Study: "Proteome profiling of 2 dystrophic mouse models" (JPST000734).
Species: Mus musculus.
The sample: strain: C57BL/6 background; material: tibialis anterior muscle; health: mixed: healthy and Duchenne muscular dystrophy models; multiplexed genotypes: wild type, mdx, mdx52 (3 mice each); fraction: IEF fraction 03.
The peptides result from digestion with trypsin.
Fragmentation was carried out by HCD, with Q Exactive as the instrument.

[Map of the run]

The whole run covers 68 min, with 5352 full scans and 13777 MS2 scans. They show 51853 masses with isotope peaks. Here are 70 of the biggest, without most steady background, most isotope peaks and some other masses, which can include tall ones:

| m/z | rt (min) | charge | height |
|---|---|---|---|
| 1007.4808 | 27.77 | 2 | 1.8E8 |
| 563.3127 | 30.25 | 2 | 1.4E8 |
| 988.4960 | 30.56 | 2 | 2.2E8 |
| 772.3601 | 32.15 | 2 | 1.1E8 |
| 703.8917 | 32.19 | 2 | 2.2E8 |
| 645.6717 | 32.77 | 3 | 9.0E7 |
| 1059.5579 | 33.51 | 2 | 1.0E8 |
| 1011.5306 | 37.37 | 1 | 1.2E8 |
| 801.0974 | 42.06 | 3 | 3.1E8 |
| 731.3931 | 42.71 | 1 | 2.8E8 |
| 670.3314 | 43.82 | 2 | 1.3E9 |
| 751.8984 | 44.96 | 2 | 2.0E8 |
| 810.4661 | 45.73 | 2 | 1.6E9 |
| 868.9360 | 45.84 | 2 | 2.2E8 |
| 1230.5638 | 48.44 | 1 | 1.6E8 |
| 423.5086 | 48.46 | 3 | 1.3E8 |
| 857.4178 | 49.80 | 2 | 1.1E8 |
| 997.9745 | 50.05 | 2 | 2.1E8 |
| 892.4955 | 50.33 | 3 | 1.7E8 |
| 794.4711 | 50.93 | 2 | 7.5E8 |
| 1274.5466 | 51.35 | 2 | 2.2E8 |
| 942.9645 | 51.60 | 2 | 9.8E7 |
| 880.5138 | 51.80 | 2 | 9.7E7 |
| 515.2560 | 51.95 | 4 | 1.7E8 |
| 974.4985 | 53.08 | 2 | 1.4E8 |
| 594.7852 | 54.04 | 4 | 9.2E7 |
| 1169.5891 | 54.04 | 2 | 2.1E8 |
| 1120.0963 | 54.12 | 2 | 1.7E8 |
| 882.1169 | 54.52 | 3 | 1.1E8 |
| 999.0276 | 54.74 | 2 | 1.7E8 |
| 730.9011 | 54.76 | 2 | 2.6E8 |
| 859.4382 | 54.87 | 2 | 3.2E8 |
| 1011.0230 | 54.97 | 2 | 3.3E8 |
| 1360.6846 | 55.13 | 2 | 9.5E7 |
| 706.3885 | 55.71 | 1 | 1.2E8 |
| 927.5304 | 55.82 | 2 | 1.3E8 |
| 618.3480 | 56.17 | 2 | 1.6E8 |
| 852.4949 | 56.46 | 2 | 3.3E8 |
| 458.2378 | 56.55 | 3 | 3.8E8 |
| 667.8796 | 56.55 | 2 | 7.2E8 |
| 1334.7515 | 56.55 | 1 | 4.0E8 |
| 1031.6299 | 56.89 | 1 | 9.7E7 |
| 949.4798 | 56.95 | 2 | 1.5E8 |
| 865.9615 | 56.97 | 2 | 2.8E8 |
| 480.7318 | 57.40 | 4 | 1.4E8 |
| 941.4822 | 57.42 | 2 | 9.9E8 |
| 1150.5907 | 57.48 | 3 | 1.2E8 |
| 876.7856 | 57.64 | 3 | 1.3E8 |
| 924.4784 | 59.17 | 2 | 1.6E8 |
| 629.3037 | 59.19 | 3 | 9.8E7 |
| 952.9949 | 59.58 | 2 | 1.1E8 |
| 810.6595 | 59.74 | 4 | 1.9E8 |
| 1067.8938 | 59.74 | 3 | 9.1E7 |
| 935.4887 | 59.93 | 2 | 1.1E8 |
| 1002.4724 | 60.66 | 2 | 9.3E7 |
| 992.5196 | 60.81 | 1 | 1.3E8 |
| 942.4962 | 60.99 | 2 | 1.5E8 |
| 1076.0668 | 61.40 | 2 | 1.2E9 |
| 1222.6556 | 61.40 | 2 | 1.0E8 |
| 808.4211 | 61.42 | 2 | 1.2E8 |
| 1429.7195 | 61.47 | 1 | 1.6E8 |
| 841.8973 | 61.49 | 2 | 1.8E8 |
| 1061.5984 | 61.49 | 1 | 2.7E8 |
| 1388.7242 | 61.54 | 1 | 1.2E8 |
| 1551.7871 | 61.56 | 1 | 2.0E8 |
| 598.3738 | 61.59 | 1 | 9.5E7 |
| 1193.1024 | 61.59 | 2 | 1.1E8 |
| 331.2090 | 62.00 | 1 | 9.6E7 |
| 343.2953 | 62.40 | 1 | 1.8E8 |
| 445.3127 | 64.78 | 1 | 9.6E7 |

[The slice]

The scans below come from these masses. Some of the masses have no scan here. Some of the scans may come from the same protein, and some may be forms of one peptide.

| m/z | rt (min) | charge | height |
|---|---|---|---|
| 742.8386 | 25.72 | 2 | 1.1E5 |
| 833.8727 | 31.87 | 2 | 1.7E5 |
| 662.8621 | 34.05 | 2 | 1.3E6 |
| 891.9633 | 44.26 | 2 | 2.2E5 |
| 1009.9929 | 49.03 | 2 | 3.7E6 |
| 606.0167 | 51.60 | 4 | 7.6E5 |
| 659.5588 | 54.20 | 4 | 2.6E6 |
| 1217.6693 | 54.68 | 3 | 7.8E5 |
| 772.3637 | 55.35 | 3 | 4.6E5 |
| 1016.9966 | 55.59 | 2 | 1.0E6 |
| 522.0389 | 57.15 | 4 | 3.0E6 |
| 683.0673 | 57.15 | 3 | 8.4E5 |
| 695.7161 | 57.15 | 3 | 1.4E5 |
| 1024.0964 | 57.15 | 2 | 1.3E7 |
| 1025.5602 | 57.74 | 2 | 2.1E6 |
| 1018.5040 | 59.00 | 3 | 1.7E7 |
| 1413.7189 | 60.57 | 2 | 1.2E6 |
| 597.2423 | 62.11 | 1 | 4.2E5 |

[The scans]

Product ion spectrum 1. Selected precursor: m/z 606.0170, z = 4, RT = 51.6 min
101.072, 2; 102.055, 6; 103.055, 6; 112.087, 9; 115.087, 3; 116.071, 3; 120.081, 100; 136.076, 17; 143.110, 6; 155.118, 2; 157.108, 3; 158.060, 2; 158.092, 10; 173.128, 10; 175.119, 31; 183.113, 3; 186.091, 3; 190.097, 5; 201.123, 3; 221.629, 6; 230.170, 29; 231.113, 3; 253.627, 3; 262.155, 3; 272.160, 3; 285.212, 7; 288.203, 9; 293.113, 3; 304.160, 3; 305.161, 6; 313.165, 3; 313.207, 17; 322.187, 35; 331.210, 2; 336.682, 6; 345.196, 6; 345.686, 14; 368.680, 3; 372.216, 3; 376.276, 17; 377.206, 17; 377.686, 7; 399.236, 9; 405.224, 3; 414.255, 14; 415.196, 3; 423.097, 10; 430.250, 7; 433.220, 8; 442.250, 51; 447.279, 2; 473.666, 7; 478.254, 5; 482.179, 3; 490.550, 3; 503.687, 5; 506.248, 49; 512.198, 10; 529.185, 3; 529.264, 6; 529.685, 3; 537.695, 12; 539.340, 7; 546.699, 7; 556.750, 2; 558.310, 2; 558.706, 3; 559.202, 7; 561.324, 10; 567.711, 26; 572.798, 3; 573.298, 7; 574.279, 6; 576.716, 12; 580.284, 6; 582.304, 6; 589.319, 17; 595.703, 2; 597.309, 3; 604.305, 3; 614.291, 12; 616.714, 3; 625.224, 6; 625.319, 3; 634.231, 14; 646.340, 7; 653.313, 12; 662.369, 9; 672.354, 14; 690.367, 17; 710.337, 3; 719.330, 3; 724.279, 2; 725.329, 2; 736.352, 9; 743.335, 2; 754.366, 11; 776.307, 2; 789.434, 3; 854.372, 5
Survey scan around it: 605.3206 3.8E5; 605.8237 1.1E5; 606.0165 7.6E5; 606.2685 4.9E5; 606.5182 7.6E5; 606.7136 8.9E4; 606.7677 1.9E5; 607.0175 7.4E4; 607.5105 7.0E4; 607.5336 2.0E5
Rank 1: [TMT6plex]-M[Oxidation]EFTVTSLDENQEYEFR with a calcium ion in place of two protons (+37.947 Da) (unlocalised) (prob. 90%)
Protein: Titin (Ttn, A2ASS6)
Peak identities:
120.081,imm F
442.250,b2-CH4SO
506.248,b2
322.187,y2
175.119,y1
230.170,intact tag
567.711,y8-H2O 2+
136.076,imm Y
690.367,b4-CH4SO
377.206,b1
589.319,b3-CH4SO
634.231,y9 2+
653.313,b3
614.291,y4
576.716,y8 2+
754.366,b4
173.128,internal TV-CO
158.092,y1-NH3
512.198,y7 2+
736.352,b4-H2O
112.087,imm R-NH3
433.220,y3-H2O
625.224,y9-H2O 2+
102.055,imm E
305.161,y2-NH3
503.687,y7-NH3 2+
478.254,a2
201.123,internal TV
157.108,y1-H2O
625.319,a3
293.113,internal YE
183.113,internal TV-H2O
789.434,b5-CH4SO
101.072,imm Q
776.307,y12-NH3 2+

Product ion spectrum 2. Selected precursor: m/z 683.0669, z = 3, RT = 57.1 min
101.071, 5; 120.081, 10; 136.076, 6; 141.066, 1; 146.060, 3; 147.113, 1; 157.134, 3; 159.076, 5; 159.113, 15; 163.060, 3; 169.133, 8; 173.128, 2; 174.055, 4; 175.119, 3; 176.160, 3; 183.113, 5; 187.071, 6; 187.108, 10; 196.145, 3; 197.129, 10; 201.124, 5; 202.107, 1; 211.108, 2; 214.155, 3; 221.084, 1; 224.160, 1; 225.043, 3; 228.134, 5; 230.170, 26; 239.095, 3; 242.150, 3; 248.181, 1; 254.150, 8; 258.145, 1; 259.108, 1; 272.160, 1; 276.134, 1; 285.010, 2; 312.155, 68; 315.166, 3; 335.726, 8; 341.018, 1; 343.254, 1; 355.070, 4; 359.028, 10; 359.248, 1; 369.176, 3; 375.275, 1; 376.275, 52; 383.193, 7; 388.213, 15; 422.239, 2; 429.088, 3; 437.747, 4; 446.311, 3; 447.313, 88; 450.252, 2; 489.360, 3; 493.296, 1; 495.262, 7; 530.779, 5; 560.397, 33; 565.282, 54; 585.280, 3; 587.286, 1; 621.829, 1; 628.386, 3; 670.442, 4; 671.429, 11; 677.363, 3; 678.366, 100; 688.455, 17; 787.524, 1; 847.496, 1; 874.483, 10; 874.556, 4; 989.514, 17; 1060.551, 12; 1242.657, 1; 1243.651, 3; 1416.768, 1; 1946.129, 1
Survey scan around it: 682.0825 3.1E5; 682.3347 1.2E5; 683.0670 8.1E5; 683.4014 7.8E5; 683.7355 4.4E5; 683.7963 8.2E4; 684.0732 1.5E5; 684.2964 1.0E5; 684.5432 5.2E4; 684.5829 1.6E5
Rank 1: [TMT6plex]-GYDLPVDAISVQLAK[TMT6plex] (prob. 99%)
Protein: Nebulin (Neb, A0A571BF58)
Peak identities:
678.366,b4
447.313,y2
312.155,internal PVD
565.282,b3
376.275,y1
560.397,y3
230.170,intact tag
688.455,y4
989.514,b7
159.113,internal SV-CO
1060.551,b8
671.429,y4-NH3
874.483,b6
187.108,internal SV
197.129,internal PV
254.150,internal AIS-H2O
169.133,internal PV-CO
383.193,internal PVDA
136.076,imm Y
187.071,internal DA
183.113,internal IS-H2O
228.134,internal VQ
101.071,imm Q
159.076,internal DA-CO
201.124,internal IS
670.442,y4-H2O
874.556,y6
214.155,internal QL-CO
315.166,internal SVQ
242.150,internal QL
450.252,b2
173.128,internal IS-CO
787.524,y5
359.248,y1-NH3
224.160,y2 2+
272.160,internal AIS
1242.657,b10-H2O

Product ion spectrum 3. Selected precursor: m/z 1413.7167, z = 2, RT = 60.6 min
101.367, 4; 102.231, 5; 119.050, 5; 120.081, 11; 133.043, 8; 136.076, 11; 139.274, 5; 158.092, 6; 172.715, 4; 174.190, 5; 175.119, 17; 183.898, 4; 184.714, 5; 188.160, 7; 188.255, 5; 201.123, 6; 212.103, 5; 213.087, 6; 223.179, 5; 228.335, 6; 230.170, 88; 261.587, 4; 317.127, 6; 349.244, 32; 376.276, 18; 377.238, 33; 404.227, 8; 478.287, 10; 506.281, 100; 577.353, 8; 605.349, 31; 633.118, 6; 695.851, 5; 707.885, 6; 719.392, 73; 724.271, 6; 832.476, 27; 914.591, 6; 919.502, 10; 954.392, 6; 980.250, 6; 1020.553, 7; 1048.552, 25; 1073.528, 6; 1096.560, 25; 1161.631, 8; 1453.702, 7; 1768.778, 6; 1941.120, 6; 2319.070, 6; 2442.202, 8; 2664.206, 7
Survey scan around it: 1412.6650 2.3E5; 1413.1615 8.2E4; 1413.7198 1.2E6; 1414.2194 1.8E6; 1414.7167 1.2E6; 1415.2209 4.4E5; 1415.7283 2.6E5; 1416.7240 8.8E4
Rank 1: [TMT6plex]-FEVNISELPDEIDISSYIEQTR (prob. 99%)
Protein: Spliceosome RNA helicase Ddx39b (Ddx39b, Q9Z1N5)
Peak identities:
506.281,b2
230.170,intact tag
719.392,b4
377.238,b1
349.244,a1
605.349,b3
832.476,b5
1048.552,b7
1096.560,y9
175.119,y1
136.076,imm Y
120.081,imm F
919.502,b6
478.287,a2
577.353,a3
1161.631,b8
404.227,y3
1453.702,y12
1020.553,a7
213.087,internal PD
201.123,internal IS
158.092,y1-NH3

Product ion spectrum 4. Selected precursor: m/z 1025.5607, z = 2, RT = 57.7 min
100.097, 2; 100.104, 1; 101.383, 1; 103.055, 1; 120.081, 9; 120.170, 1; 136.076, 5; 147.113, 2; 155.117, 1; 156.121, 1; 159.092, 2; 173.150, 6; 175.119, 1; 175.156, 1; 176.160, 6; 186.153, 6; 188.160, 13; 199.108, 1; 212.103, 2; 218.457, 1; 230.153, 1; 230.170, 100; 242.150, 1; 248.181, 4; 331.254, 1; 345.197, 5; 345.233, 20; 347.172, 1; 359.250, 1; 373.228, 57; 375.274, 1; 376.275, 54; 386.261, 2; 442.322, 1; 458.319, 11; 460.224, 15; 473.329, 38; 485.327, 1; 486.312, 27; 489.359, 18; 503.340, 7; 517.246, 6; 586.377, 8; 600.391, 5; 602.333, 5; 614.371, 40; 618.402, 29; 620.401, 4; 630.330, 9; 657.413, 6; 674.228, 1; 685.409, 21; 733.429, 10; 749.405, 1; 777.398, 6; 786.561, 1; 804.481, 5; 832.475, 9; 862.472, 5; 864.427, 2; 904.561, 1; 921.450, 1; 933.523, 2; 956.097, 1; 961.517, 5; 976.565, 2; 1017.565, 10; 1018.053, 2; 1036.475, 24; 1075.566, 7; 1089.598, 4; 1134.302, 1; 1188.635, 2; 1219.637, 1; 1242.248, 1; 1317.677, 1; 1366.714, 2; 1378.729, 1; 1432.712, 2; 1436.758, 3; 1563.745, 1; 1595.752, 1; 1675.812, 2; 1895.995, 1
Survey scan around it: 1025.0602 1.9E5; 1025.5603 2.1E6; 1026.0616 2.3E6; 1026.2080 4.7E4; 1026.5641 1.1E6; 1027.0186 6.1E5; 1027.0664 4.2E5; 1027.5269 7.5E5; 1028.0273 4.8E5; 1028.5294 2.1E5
Rank 1: [TMT6plex]-E[Methyl]LQAFENIEDEIK[TMT6plex] (prob. 90%)
Protein: Calsequestrin-1 (Casq1, O09165)
Peak identities:
230.170,intact tag
373.228,b1
376.275,y1
614.371,b3
618.402,y3
486.312,b2
685.409,b4
345.233,a1
489.359,y2
458.319,a2
733.429,y4
832.475,b5
120.081,imm F
586.377,a3
1075.566,b7
657.413,a4
961.517,b6
600.391,y3-H2O
862.472,y5
804.481,a5
1089.598,y7
1436.758,y10
1432.712,b10
1188.635,b8
933.523,a6
1317.677,b9
359.250,y1-NH3
242.150,internal LQ
347.172,internal QAF

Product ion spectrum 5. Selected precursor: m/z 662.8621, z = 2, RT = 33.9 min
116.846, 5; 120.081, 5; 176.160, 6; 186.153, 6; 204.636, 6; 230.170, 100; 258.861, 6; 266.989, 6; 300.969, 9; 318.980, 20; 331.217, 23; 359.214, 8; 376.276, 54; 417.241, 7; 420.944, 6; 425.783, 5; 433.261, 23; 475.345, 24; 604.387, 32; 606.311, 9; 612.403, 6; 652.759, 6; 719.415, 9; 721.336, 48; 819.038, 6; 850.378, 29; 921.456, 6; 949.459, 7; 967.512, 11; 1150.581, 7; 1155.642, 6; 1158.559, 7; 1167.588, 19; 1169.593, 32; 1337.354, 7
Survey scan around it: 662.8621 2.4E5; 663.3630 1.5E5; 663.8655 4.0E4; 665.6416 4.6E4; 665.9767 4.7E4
Rank 1: [TMT6plex]-EGW[Trp->Kynurenin]DEVK[TMT6plex] (prob. 90%)
Protein: Nebulin (Neb, A0A571BF58)
Peak identities:
230.170,intact tag
376.276,y1
721.336,b4
604.387,y3
850.378,b5
475.345,y2
331.217,a1
719.415,y4
606.311,b3
359.214,b1

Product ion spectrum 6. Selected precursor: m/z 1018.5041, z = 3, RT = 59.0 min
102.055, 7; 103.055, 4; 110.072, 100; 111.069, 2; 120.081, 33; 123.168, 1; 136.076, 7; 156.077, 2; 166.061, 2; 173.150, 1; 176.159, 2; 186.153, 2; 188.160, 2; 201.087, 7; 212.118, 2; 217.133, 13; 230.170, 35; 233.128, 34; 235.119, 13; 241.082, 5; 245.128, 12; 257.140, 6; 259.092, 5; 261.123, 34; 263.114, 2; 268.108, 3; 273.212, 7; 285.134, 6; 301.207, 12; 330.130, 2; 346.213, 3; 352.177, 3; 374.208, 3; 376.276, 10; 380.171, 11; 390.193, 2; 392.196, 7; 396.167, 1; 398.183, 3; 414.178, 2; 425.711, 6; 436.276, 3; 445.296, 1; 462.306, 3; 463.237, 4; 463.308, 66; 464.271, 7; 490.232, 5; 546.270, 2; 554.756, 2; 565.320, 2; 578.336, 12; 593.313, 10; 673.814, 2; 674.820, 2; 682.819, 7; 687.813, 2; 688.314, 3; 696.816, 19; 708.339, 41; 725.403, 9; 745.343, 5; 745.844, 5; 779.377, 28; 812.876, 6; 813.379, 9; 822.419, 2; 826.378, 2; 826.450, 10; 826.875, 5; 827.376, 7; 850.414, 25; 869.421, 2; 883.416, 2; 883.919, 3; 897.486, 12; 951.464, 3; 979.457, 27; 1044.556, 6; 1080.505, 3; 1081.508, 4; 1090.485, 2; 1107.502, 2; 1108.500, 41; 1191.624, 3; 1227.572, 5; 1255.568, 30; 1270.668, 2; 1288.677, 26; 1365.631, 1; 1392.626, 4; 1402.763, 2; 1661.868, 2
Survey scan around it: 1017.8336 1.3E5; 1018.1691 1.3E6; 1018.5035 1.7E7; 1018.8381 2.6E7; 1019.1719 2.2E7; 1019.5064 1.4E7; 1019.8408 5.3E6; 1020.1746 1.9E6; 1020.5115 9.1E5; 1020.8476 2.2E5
Rank 1: [TMT6plex]-AYEDAAEEFHPYIPFFATFDSK[TMT6plex] (prob. 99%)
Protein: Calsequestrin-1 (Casq1, O09165)
Peak identities:
110.072,imm H
463.308,y2
1108.500,b8
708.339,b4
230.170,intact tag
233.128,internal PY-CO
261.123,internal PY
120.081,imm F
1255.568,b9
779.377,b5
979.457,b7
1288.677,y9
850.414,b6
696.816,b10 2+
235.119,internal HP
217.133,internal PF-CO
245.128,internal PF
301.207,b1
897.486,y6
578.336,y3
593.313,b3
826.450,y5
376.276,y1
725.403,y4
392.196,internal PFF
464.271,b2
136.076,imm Y
827.376,b12 2+ iso1
273.212,a1
102.055,imm E
201.087,internal AE
1044.556,y7
257.140,internal FH-CO
285.134,internal FH
745.844,b11 2+ iso1
826.875,b12 2+
1227.572,a9
259.092,internal EE
745.343,b11 2+
241.082,internal EE-H2O
1081.508,a8 iso1
1392.626,b10
463.237,internal PFFA
398.183,internal HPY
1080.505,a8
883.919,b13 2+ iso1
951.464,a7
374.208,internal PYI
1191.624,y8
436.276,a2
688.314,b10-H2O 2+ iso1
822.419,a6
414.178,internal EFH
883.416,b13 2+
1090.485,b8-H2O
1270.668,y9-H2O
565.320,a3
1661.868,y12
330.130,internal AEE
687.813,b10-H2O 2+
396.167,internal EFH-H2O
445.296,y2-H2O

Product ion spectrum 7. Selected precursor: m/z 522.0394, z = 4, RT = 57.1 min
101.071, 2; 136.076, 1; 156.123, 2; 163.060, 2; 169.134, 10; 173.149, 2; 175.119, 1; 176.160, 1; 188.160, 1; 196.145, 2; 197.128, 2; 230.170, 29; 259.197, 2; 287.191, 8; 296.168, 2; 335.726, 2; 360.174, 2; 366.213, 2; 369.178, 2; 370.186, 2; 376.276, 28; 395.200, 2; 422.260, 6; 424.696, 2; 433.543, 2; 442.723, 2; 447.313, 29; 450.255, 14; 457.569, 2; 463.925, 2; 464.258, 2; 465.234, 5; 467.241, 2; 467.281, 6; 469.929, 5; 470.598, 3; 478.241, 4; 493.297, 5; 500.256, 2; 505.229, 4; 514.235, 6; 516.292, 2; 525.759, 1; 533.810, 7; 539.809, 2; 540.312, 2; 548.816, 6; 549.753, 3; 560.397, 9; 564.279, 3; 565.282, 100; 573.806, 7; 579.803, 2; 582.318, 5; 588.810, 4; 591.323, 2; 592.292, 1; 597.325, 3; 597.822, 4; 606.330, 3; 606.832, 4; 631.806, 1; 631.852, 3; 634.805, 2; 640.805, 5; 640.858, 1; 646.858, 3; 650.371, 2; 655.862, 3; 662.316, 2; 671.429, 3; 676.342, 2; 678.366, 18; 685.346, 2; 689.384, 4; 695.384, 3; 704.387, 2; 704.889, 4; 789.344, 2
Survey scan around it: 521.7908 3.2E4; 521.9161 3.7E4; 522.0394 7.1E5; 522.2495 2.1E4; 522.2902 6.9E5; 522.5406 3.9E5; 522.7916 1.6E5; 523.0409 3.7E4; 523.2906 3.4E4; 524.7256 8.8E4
Compared with scan 2, the neutral mass is about 37.95 Da heavier. Recurring here: that scan's b2, b3, b4, y1, y2 and y3.
Rank 1: [TMT6plex]-GYDLPVDAISVQLAK[TMT6plex] with a calcium ion in place of two protons (+37.947 Da) (unlocalised) (prob. 90%)
Protein: Nebulin (Neb, A0A571BF58)
Peak identities:
565.282,b3
230.170,intact tag
447.313,y2
376.276,y1
678.366,b4
450.255,b2
169.134,internal PV-CO
560.397,y3
287.191,b1
422.260,a2
606.832,y9 2+ iso1
704.889,y11 2+ iso1
597.822,y9-H2O 2+ iso1
597.325,y9-H2O 2+
655.862,y10 2+
606.330,y9 2+
671.429,y4-NH3
646.858,y10-H2O 2+
695.384,y11-H2O 2+
197.128,internal PV
704.387,y11 2+
101.071,imm Q
650.371,a4
259.197,a1
136.076,imm Y

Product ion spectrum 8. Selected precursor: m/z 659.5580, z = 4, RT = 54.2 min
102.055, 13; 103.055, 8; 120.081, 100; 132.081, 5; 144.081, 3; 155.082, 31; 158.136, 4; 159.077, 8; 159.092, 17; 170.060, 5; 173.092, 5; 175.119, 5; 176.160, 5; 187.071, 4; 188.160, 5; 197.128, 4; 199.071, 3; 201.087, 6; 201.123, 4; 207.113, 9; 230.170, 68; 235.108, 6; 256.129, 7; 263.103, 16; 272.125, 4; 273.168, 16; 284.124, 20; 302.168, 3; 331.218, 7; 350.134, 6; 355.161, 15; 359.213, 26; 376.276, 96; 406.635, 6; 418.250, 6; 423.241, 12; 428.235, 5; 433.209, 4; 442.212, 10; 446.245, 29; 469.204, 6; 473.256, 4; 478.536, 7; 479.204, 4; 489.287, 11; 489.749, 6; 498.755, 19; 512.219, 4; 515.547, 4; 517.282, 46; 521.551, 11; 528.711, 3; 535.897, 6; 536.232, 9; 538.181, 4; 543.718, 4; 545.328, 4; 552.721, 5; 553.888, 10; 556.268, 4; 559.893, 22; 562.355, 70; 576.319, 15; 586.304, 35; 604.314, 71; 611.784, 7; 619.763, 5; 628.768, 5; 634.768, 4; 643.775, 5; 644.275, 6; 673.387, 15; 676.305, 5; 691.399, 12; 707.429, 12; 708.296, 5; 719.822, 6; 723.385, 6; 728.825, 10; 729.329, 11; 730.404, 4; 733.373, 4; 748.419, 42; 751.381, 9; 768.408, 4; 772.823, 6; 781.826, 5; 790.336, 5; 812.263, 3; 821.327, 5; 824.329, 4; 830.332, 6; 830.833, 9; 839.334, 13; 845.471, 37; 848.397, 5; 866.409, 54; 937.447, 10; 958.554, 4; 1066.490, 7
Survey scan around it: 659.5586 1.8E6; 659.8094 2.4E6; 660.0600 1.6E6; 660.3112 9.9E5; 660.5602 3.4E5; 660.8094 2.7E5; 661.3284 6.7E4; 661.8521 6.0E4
Rank 1: [TMT6plex]-ESASFDAEISEEDIPGEWK[TMT6plex] with a calcium ion in place of two protons (+37.947 Da); the site is not settled (prob. 90%)
Protein: Titin (Ttn, A2ASS6)
Peak identities:
120.081,imm F
376.276,y1
604.314,b4
562.355,y2
230.170,intact tag
866.409,b6
517.282,b3
748.419,y4
845.471,y5
586.304,b4-H2O
155.082,internal PG
446.245,b2
359.213,b1
284.124,internal PGE
159.092,imm W
273.168,y2-NH3 2+
263.103,internal FD
673.387,y3-H2O
576.319,a4
102.055,imm E
423.241,y5 2+
691.399,y3
729.329,y10 2+ iso1
489.287,a3
937.447,b7
728.825,y10 2+
207.113,internal SF-CO
751.381,b5
159.077,internal SA
611.784,y8-H2O 2+
1066.490,b8
331.218,a1
201.087,internal AE
235.108,internal SF
723.385,a5
719.822,y10-H2O 2+
418.250,a2
350.134,internal SFD
428.235,b2-H2O
848.397,b6-H2O
676.305,y9-H2O 2+
173.092,internal AE-CO
958.554,y6
733.373,b5-H2O
187.071,internal DA
545.328,y2-NH3
556.268,y7 2+
201.123,internal IS
730.404,y4-H2O

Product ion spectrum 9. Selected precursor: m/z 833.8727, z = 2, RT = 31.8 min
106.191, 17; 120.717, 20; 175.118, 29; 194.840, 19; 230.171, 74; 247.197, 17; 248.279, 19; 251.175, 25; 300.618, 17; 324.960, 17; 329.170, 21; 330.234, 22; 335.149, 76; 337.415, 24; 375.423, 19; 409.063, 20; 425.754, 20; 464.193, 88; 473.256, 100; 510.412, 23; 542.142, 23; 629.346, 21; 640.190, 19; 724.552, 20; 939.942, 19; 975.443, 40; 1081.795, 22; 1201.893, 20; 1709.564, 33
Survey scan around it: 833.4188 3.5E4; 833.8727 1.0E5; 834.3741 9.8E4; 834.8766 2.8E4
Rank 1: [TMT6plex]-QDGVC[Carbamidomethyl]ADLDEC[Carbamidomethyl]R (prob. 99%)
Protein: Hemicentin-2 (Hmcn2, A2AJ76)
Peak identities:
473.256,b2
464.193,y3
335.149,y2
230.171,intact tag
975.443,b7
175.118,y1
330.234,a1
629.346,b4

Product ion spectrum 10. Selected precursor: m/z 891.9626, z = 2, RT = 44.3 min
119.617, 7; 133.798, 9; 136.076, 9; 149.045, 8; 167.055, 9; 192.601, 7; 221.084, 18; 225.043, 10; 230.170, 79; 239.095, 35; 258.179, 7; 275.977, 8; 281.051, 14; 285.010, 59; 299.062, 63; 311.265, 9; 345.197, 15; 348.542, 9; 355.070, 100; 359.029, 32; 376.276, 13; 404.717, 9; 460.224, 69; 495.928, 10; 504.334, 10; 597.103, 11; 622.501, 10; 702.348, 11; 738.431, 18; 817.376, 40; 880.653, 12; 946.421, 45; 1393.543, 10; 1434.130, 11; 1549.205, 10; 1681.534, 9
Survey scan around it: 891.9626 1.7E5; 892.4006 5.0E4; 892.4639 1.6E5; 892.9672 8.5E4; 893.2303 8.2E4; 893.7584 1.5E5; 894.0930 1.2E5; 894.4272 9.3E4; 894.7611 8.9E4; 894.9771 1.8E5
Rank 1: unassigned

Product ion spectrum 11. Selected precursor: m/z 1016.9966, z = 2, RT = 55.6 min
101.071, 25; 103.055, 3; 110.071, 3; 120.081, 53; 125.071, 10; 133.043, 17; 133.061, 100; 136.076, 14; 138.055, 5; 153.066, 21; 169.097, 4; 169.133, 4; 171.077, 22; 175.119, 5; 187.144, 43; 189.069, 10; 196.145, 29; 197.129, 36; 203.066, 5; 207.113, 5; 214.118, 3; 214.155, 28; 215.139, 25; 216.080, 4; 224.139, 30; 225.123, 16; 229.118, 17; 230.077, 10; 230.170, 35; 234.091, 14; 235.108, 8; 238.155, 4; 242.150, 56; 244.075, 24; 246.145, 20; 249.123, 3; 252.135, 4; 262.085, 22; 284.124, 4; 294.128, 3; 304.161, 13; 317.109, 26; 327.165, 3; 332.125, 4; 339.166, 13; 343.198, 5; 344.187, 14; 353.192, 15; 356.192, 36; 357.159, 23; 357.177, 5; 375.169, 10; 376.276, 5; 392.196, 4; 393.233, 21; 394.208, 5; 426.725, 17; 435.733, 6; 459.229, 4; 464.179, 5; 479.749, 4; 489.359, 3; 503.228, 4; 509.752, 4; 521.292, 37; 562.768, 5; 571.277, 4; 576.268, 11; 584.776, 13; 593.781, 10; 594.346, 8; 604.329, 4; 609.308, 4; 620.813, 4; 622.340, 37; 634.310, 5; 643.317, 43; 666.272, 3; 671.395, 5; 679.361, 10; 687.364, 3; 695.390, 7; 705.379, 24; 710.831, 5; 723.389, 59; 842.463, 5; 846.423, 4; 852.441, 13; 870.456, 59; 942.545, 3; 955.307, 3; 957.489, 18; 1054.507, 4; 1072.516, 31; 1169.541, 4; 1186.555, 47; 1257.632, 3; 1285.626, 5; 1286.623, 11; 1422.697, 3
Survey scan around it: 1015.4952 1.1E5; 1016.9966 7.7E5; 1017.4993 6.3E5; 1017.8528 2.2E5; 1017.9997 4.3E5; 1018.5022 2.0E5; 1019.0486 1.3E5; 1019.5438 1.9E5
Rank 1: [TMT6plex]-YQTTFSDNVC[Carbamidomethyl]TLQLN (prob. 99%)
Protein: Titin (Ttn, A2ASS6)
Peak identities:
133.061,y1
870.456,b5
723.389,b4
120.081,imm F
1186.555,b8
521.292,b2
622.340,b3
356.192,y3-H2O
230.170,intact tag
1072.516,b7
317.109,internal SDN
101.071,imm Q
705.379,b4-H2O
357.159,internal C[Carbamidomethyl]TL-H2O
393.233,b1
246.145,y2
957.489,b6
133.043,imm C(cam)
229.118,y2-NH3
136.076,imm Y
852.441,b5-H2O
375.169,internal C[Carbamidomethyl]TL
594.346,a3
695.390,a4
464.179,internal FSDN
343.198,internal TLQ
357.177,y3-NH3
842.463,a5
1285.626,b9
503.228,internal C[Carbamidomethyl]TLQ
1054.507,b7-H2O
604.329,b3-H2O
1169.541,b8-NH3
1257.632,a9

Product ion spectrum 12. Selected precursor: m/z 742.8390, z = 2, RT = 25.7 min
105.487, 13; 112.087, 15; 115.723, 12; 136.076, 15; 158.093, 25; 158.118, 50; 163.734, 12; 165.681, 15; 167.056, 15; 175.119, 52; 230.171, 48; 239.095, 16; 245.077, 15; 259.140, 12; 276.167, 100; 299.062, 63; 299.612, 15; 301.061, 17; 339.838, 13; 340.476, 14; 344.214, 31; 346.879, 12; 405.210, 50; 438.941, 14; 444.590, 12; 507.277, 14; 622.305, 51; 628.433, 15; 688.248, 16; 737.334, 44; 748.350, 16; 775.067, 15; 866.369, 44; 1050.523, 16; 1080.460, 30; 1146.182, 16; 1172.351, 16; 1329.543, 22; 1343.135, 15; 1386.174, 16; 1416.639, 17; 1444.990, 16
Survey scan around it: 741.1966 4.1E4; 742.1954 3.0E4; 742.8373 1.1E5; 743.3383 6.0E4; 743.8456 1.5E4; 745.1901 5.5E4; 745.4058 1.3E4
Rank 1: [TMT6plex]-NYDDEVDETR (prob. 99%)
Protein: Titin (Ttn, A2ASS6)
Peak identities:
276.167,y2
175.119,y1
622.305,b3
405.210,y3
230.171,intact tag
866.369,b5
737.334,b4
344.214,b1
1080.460,b7
158.093,y1-NH3
748.350,y6
136.076,imm Y
245.077,internal DE
112.087,imm R-NH3
507.277,b2
259.140,y2-NH3

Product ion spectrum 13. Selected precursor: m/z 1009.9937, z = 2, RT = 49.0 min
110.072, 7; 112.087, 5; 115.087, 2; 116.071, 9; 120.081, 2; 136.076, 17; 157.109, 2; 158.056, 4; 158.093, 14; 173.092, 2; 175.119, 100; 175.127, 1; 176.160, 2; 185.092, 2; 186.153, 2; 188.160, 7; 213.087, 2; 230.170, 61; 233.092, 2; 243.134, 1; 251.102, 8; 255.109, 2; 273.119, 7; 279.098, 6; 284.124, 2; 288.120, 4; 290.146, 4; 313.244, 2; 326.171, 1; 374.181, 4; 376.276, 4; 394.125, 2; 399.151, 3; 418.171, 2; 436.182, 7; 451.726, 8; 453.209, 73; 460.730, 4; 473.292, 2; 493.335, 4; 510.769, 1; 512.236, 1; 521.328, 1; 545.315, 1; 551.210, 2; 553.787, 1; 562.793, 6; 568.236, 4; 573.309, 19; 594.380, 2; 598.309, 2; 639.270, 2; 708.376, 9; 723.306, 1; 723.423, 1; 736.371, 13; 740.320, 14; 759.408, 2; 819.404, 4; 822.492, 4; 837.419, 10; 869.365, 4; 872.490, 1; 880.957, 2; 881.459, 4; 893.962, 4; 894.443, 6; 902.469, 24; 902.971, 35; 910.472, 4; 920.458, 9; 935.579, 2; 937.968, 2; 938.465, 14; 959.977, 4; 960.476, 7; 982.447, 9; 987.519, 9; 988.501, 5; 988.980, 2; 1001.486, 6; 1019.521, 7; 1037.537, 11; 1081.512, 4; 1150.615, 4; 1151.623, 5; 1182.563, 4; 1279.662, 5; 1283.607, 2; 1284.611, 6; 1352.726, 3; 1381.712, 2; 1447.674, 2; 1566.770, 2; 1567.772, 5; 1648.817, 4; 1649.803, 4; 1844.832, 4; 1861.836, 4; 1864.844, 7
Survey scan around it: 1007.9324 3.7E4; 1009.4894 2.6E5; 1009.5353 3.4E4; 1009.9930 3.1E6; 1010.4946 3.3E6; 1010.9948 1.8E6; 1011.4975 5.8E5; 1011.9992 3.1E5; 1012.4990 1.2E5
Rank 1: [TMT6plex]-DK[Succinyl]YTTVLETADYDR (prob. 90%)
Protein: Nebulin (Neb, A0A571BF58)
Peak identities:
175.119,y1
453.209,y3
230.170,intact tag
573.309,b2
136.076,imm Y
158.093,y1-NH3
740.320,y6
938.465,b5
736.371,b3
1037.537,b6
837.419,b4
920.458,b5-H2O
982.447,y8
708.376,a3
251.102,internal DY-CO
436.182,y3-NH3
1019.521,b6-H2O
273.119,y2-NH3
279.098,internal DY
1001.486,parent-NH3 2+
1151.623,b7 iso1
1279.662,b8
112.087,imm R-NH3
869.365,y7
819.404,b4-H2O
568.236,y4
288.120,internal TAD
1081.512,y9
1150.615,b7
290.146,y2
1182.563,y10
910.472,a5
1283.607,y11
157.109,y1-H2O
551.210,y4-NH3
639.270,y5
173.092,internal TA
394.125,internal DYD
1566.770,b11
545.315,a2
243.134,internal LE

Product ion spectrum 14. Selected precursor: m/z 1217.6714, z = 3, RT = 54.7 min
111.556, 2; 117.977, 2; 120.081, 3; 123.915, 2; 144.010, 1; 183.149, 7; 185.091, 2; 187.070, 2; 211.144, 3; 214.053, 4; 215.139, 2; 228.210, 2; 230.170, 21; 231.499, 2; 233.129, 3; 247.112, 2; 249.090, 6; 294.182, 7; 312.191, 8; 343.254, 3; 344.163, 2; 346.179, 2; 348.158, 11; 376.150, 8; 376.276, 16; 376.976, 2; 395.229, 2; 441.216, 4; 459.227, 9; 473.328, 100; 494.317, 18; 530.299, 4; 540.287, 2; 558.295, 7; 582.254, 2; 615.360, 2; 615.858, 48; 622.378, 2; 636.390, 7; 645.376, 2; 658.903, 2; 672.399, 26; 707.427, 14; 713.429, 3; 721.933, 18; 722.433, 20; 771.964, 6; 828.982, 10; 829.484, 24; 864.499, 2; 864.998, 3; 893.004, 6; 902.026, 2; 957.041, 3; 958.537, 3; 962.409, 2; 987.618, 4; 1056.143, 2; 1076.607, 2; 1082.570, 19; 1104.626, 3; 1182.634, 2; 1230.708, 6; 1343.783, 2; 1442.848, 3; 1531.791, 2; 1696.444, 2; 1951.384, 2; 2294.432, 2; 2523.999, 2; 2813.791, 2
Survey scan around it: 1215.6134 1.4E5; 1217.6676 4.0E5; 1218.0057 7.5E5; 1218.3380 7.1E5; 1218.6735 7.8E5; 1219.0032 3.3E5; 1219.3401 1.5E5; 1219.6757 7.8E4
Rank 1: [TMT6plex]-IK[TMT6plex]TADQDLVVDAGQPLTM[Oxidation]VVPYDAYPK[TMT6plex] (prob. 99%)
Protein: Titin (Ttn, A2ASS6)
Peak identities:
473.328,y2
615.858,b7 2+
672.399,b8 2+
230.170,intact tag
722.433,b9 2+ iso1
1082.570,y7
721.933,b9 2+
494.317,b5 2+
376.276,y1
707.427,y4
348.158,internal TM[Oxidation]V
828.982,b11 2+
459.227,internal PLTM[Oxidation]
312.191,internal PLT
376.150,internal PYD
636.390,y3
294.182,internal PLT-H2O
558.295,internal PLTM[Oxidation]V
183.149,internal PL-CO
1230.708,b7
893.004,b13 2+
249.090,internal TM[Oxidation]
987.618,b5
864.998,b12 2+ iso1
211.144,internal PL
957.041,b14 2+
343.254,b1
1442.848,b9
346.179,internal M[Oxidation]VV
1343.783,b8
864.499,b12 2+
645.376,internal K[TMT6plex]TAD
215.139,internal LT
247.112,internal M[Oxidation]V
187.070,internal AD

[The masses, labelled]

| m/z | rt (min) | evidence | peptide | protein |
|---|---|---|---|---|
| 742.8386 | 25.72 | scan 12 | [TMT6plex]-NYDDEVDETR | Ttn |
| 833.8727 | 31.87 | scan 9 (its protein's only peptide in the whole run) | [TMT6plex]-QDGVC[Carbamidomethyl]ADLDEC[Carbamidomethyl]R | Hmcn2 (rests on one peptide) |
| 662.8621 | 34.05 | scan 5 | [TMT6plex]-EGW[Trp->Kynurenin]DEVK[TMT6plex] | Neb |
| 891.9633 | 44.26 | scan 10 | unknown | - |
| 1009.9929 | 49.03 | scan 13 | [TMT6plex]-DK[Succinyl]YTTVLETADYDR | Neb |
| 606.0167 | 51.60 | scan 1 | [TMT6plex]-M[Oxidation]EFTVTSLDENQEYEFR + a calcium ion in place of two protons (+37.947 Da) (site open) | Ttn |
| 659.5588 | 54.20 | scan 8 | [TMT6plex]-ESASFDAEISEEDIPGEWK[TMT6plex] with a calcium ion in place of two protons (+37.947 Da); the site is not settled | Ttn |
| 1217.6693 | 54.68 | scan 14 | [TMT6plex]-IK[TMT6plex]TADQDLVVDAGQPLTM[Oxidation]VVPYDAYPK[TMT6plex] | Ttn |
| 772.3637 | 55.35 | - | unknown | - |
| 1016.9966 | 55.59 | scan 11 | [TMT6plex]-YQTTFSDNVC[Carbamidomethyl]TLQLN | Ttn |
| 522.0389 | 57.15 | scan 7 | [TMT6plex]-GYDLPVDAISVQLAK[TMT6plex] plus a calcium ion in place of two protons (+37.947 Da), site not determined | Neb |
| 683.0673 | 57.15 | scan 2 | [TMT6plex]-GYDLPVDAISVQLAK[TMT6plex] | Neb |
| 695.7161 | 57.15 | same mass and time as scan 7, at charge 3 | [TMT6plex]-GYDLPVDAISVQLAK[TMT6plex] and a calcium ion in place of two protons (+37.947 Da), position not fixed by the fragments | Neb |
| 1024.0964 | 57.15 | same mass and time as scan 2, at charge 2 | [TMT6plex]-GYDLPVDAISVQLAK[TMT6plex] | Neb |
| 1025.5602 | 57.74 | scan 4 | [TMT6plex]-E[Methyl]LQAFENIEDEIK[TMT6plex] | Casq1 |
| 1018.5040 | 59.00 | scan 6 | [TMT6plex]-AYEDAAEEFHPYIPFFATFDSK[TMT6plex] | Casq1 |
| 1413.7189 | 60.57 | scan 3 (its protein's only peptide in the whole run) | [TMT6plex]-FEVNISELPDEIDISSYIEQTR | Ddx39b (rests on one peptide) |
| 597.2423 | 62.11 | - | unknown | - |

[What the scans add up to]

- Scans 1, 8, 11, 12 and 14: 5 peptides of Titin (Ttn, A2ASS6). These scans cover residues 6734-6748, 13201-13219, 14791-14817, 20349-20365 and 33012-33021 of its 35213 residues.
- Scans 2, 5, 7 and 13: 3 peptides of Nebulin (Neb, A0A571BF58). These scans cover residues 2278-2292, 4699-4705 and 5402-5415 of its 7523 residues.
- Scans 4 and 6: 2 peptides of Calsequestrin-1 (Casq1, O09165). These scans cover residues 169-181 and 196-217 of its 405 residues.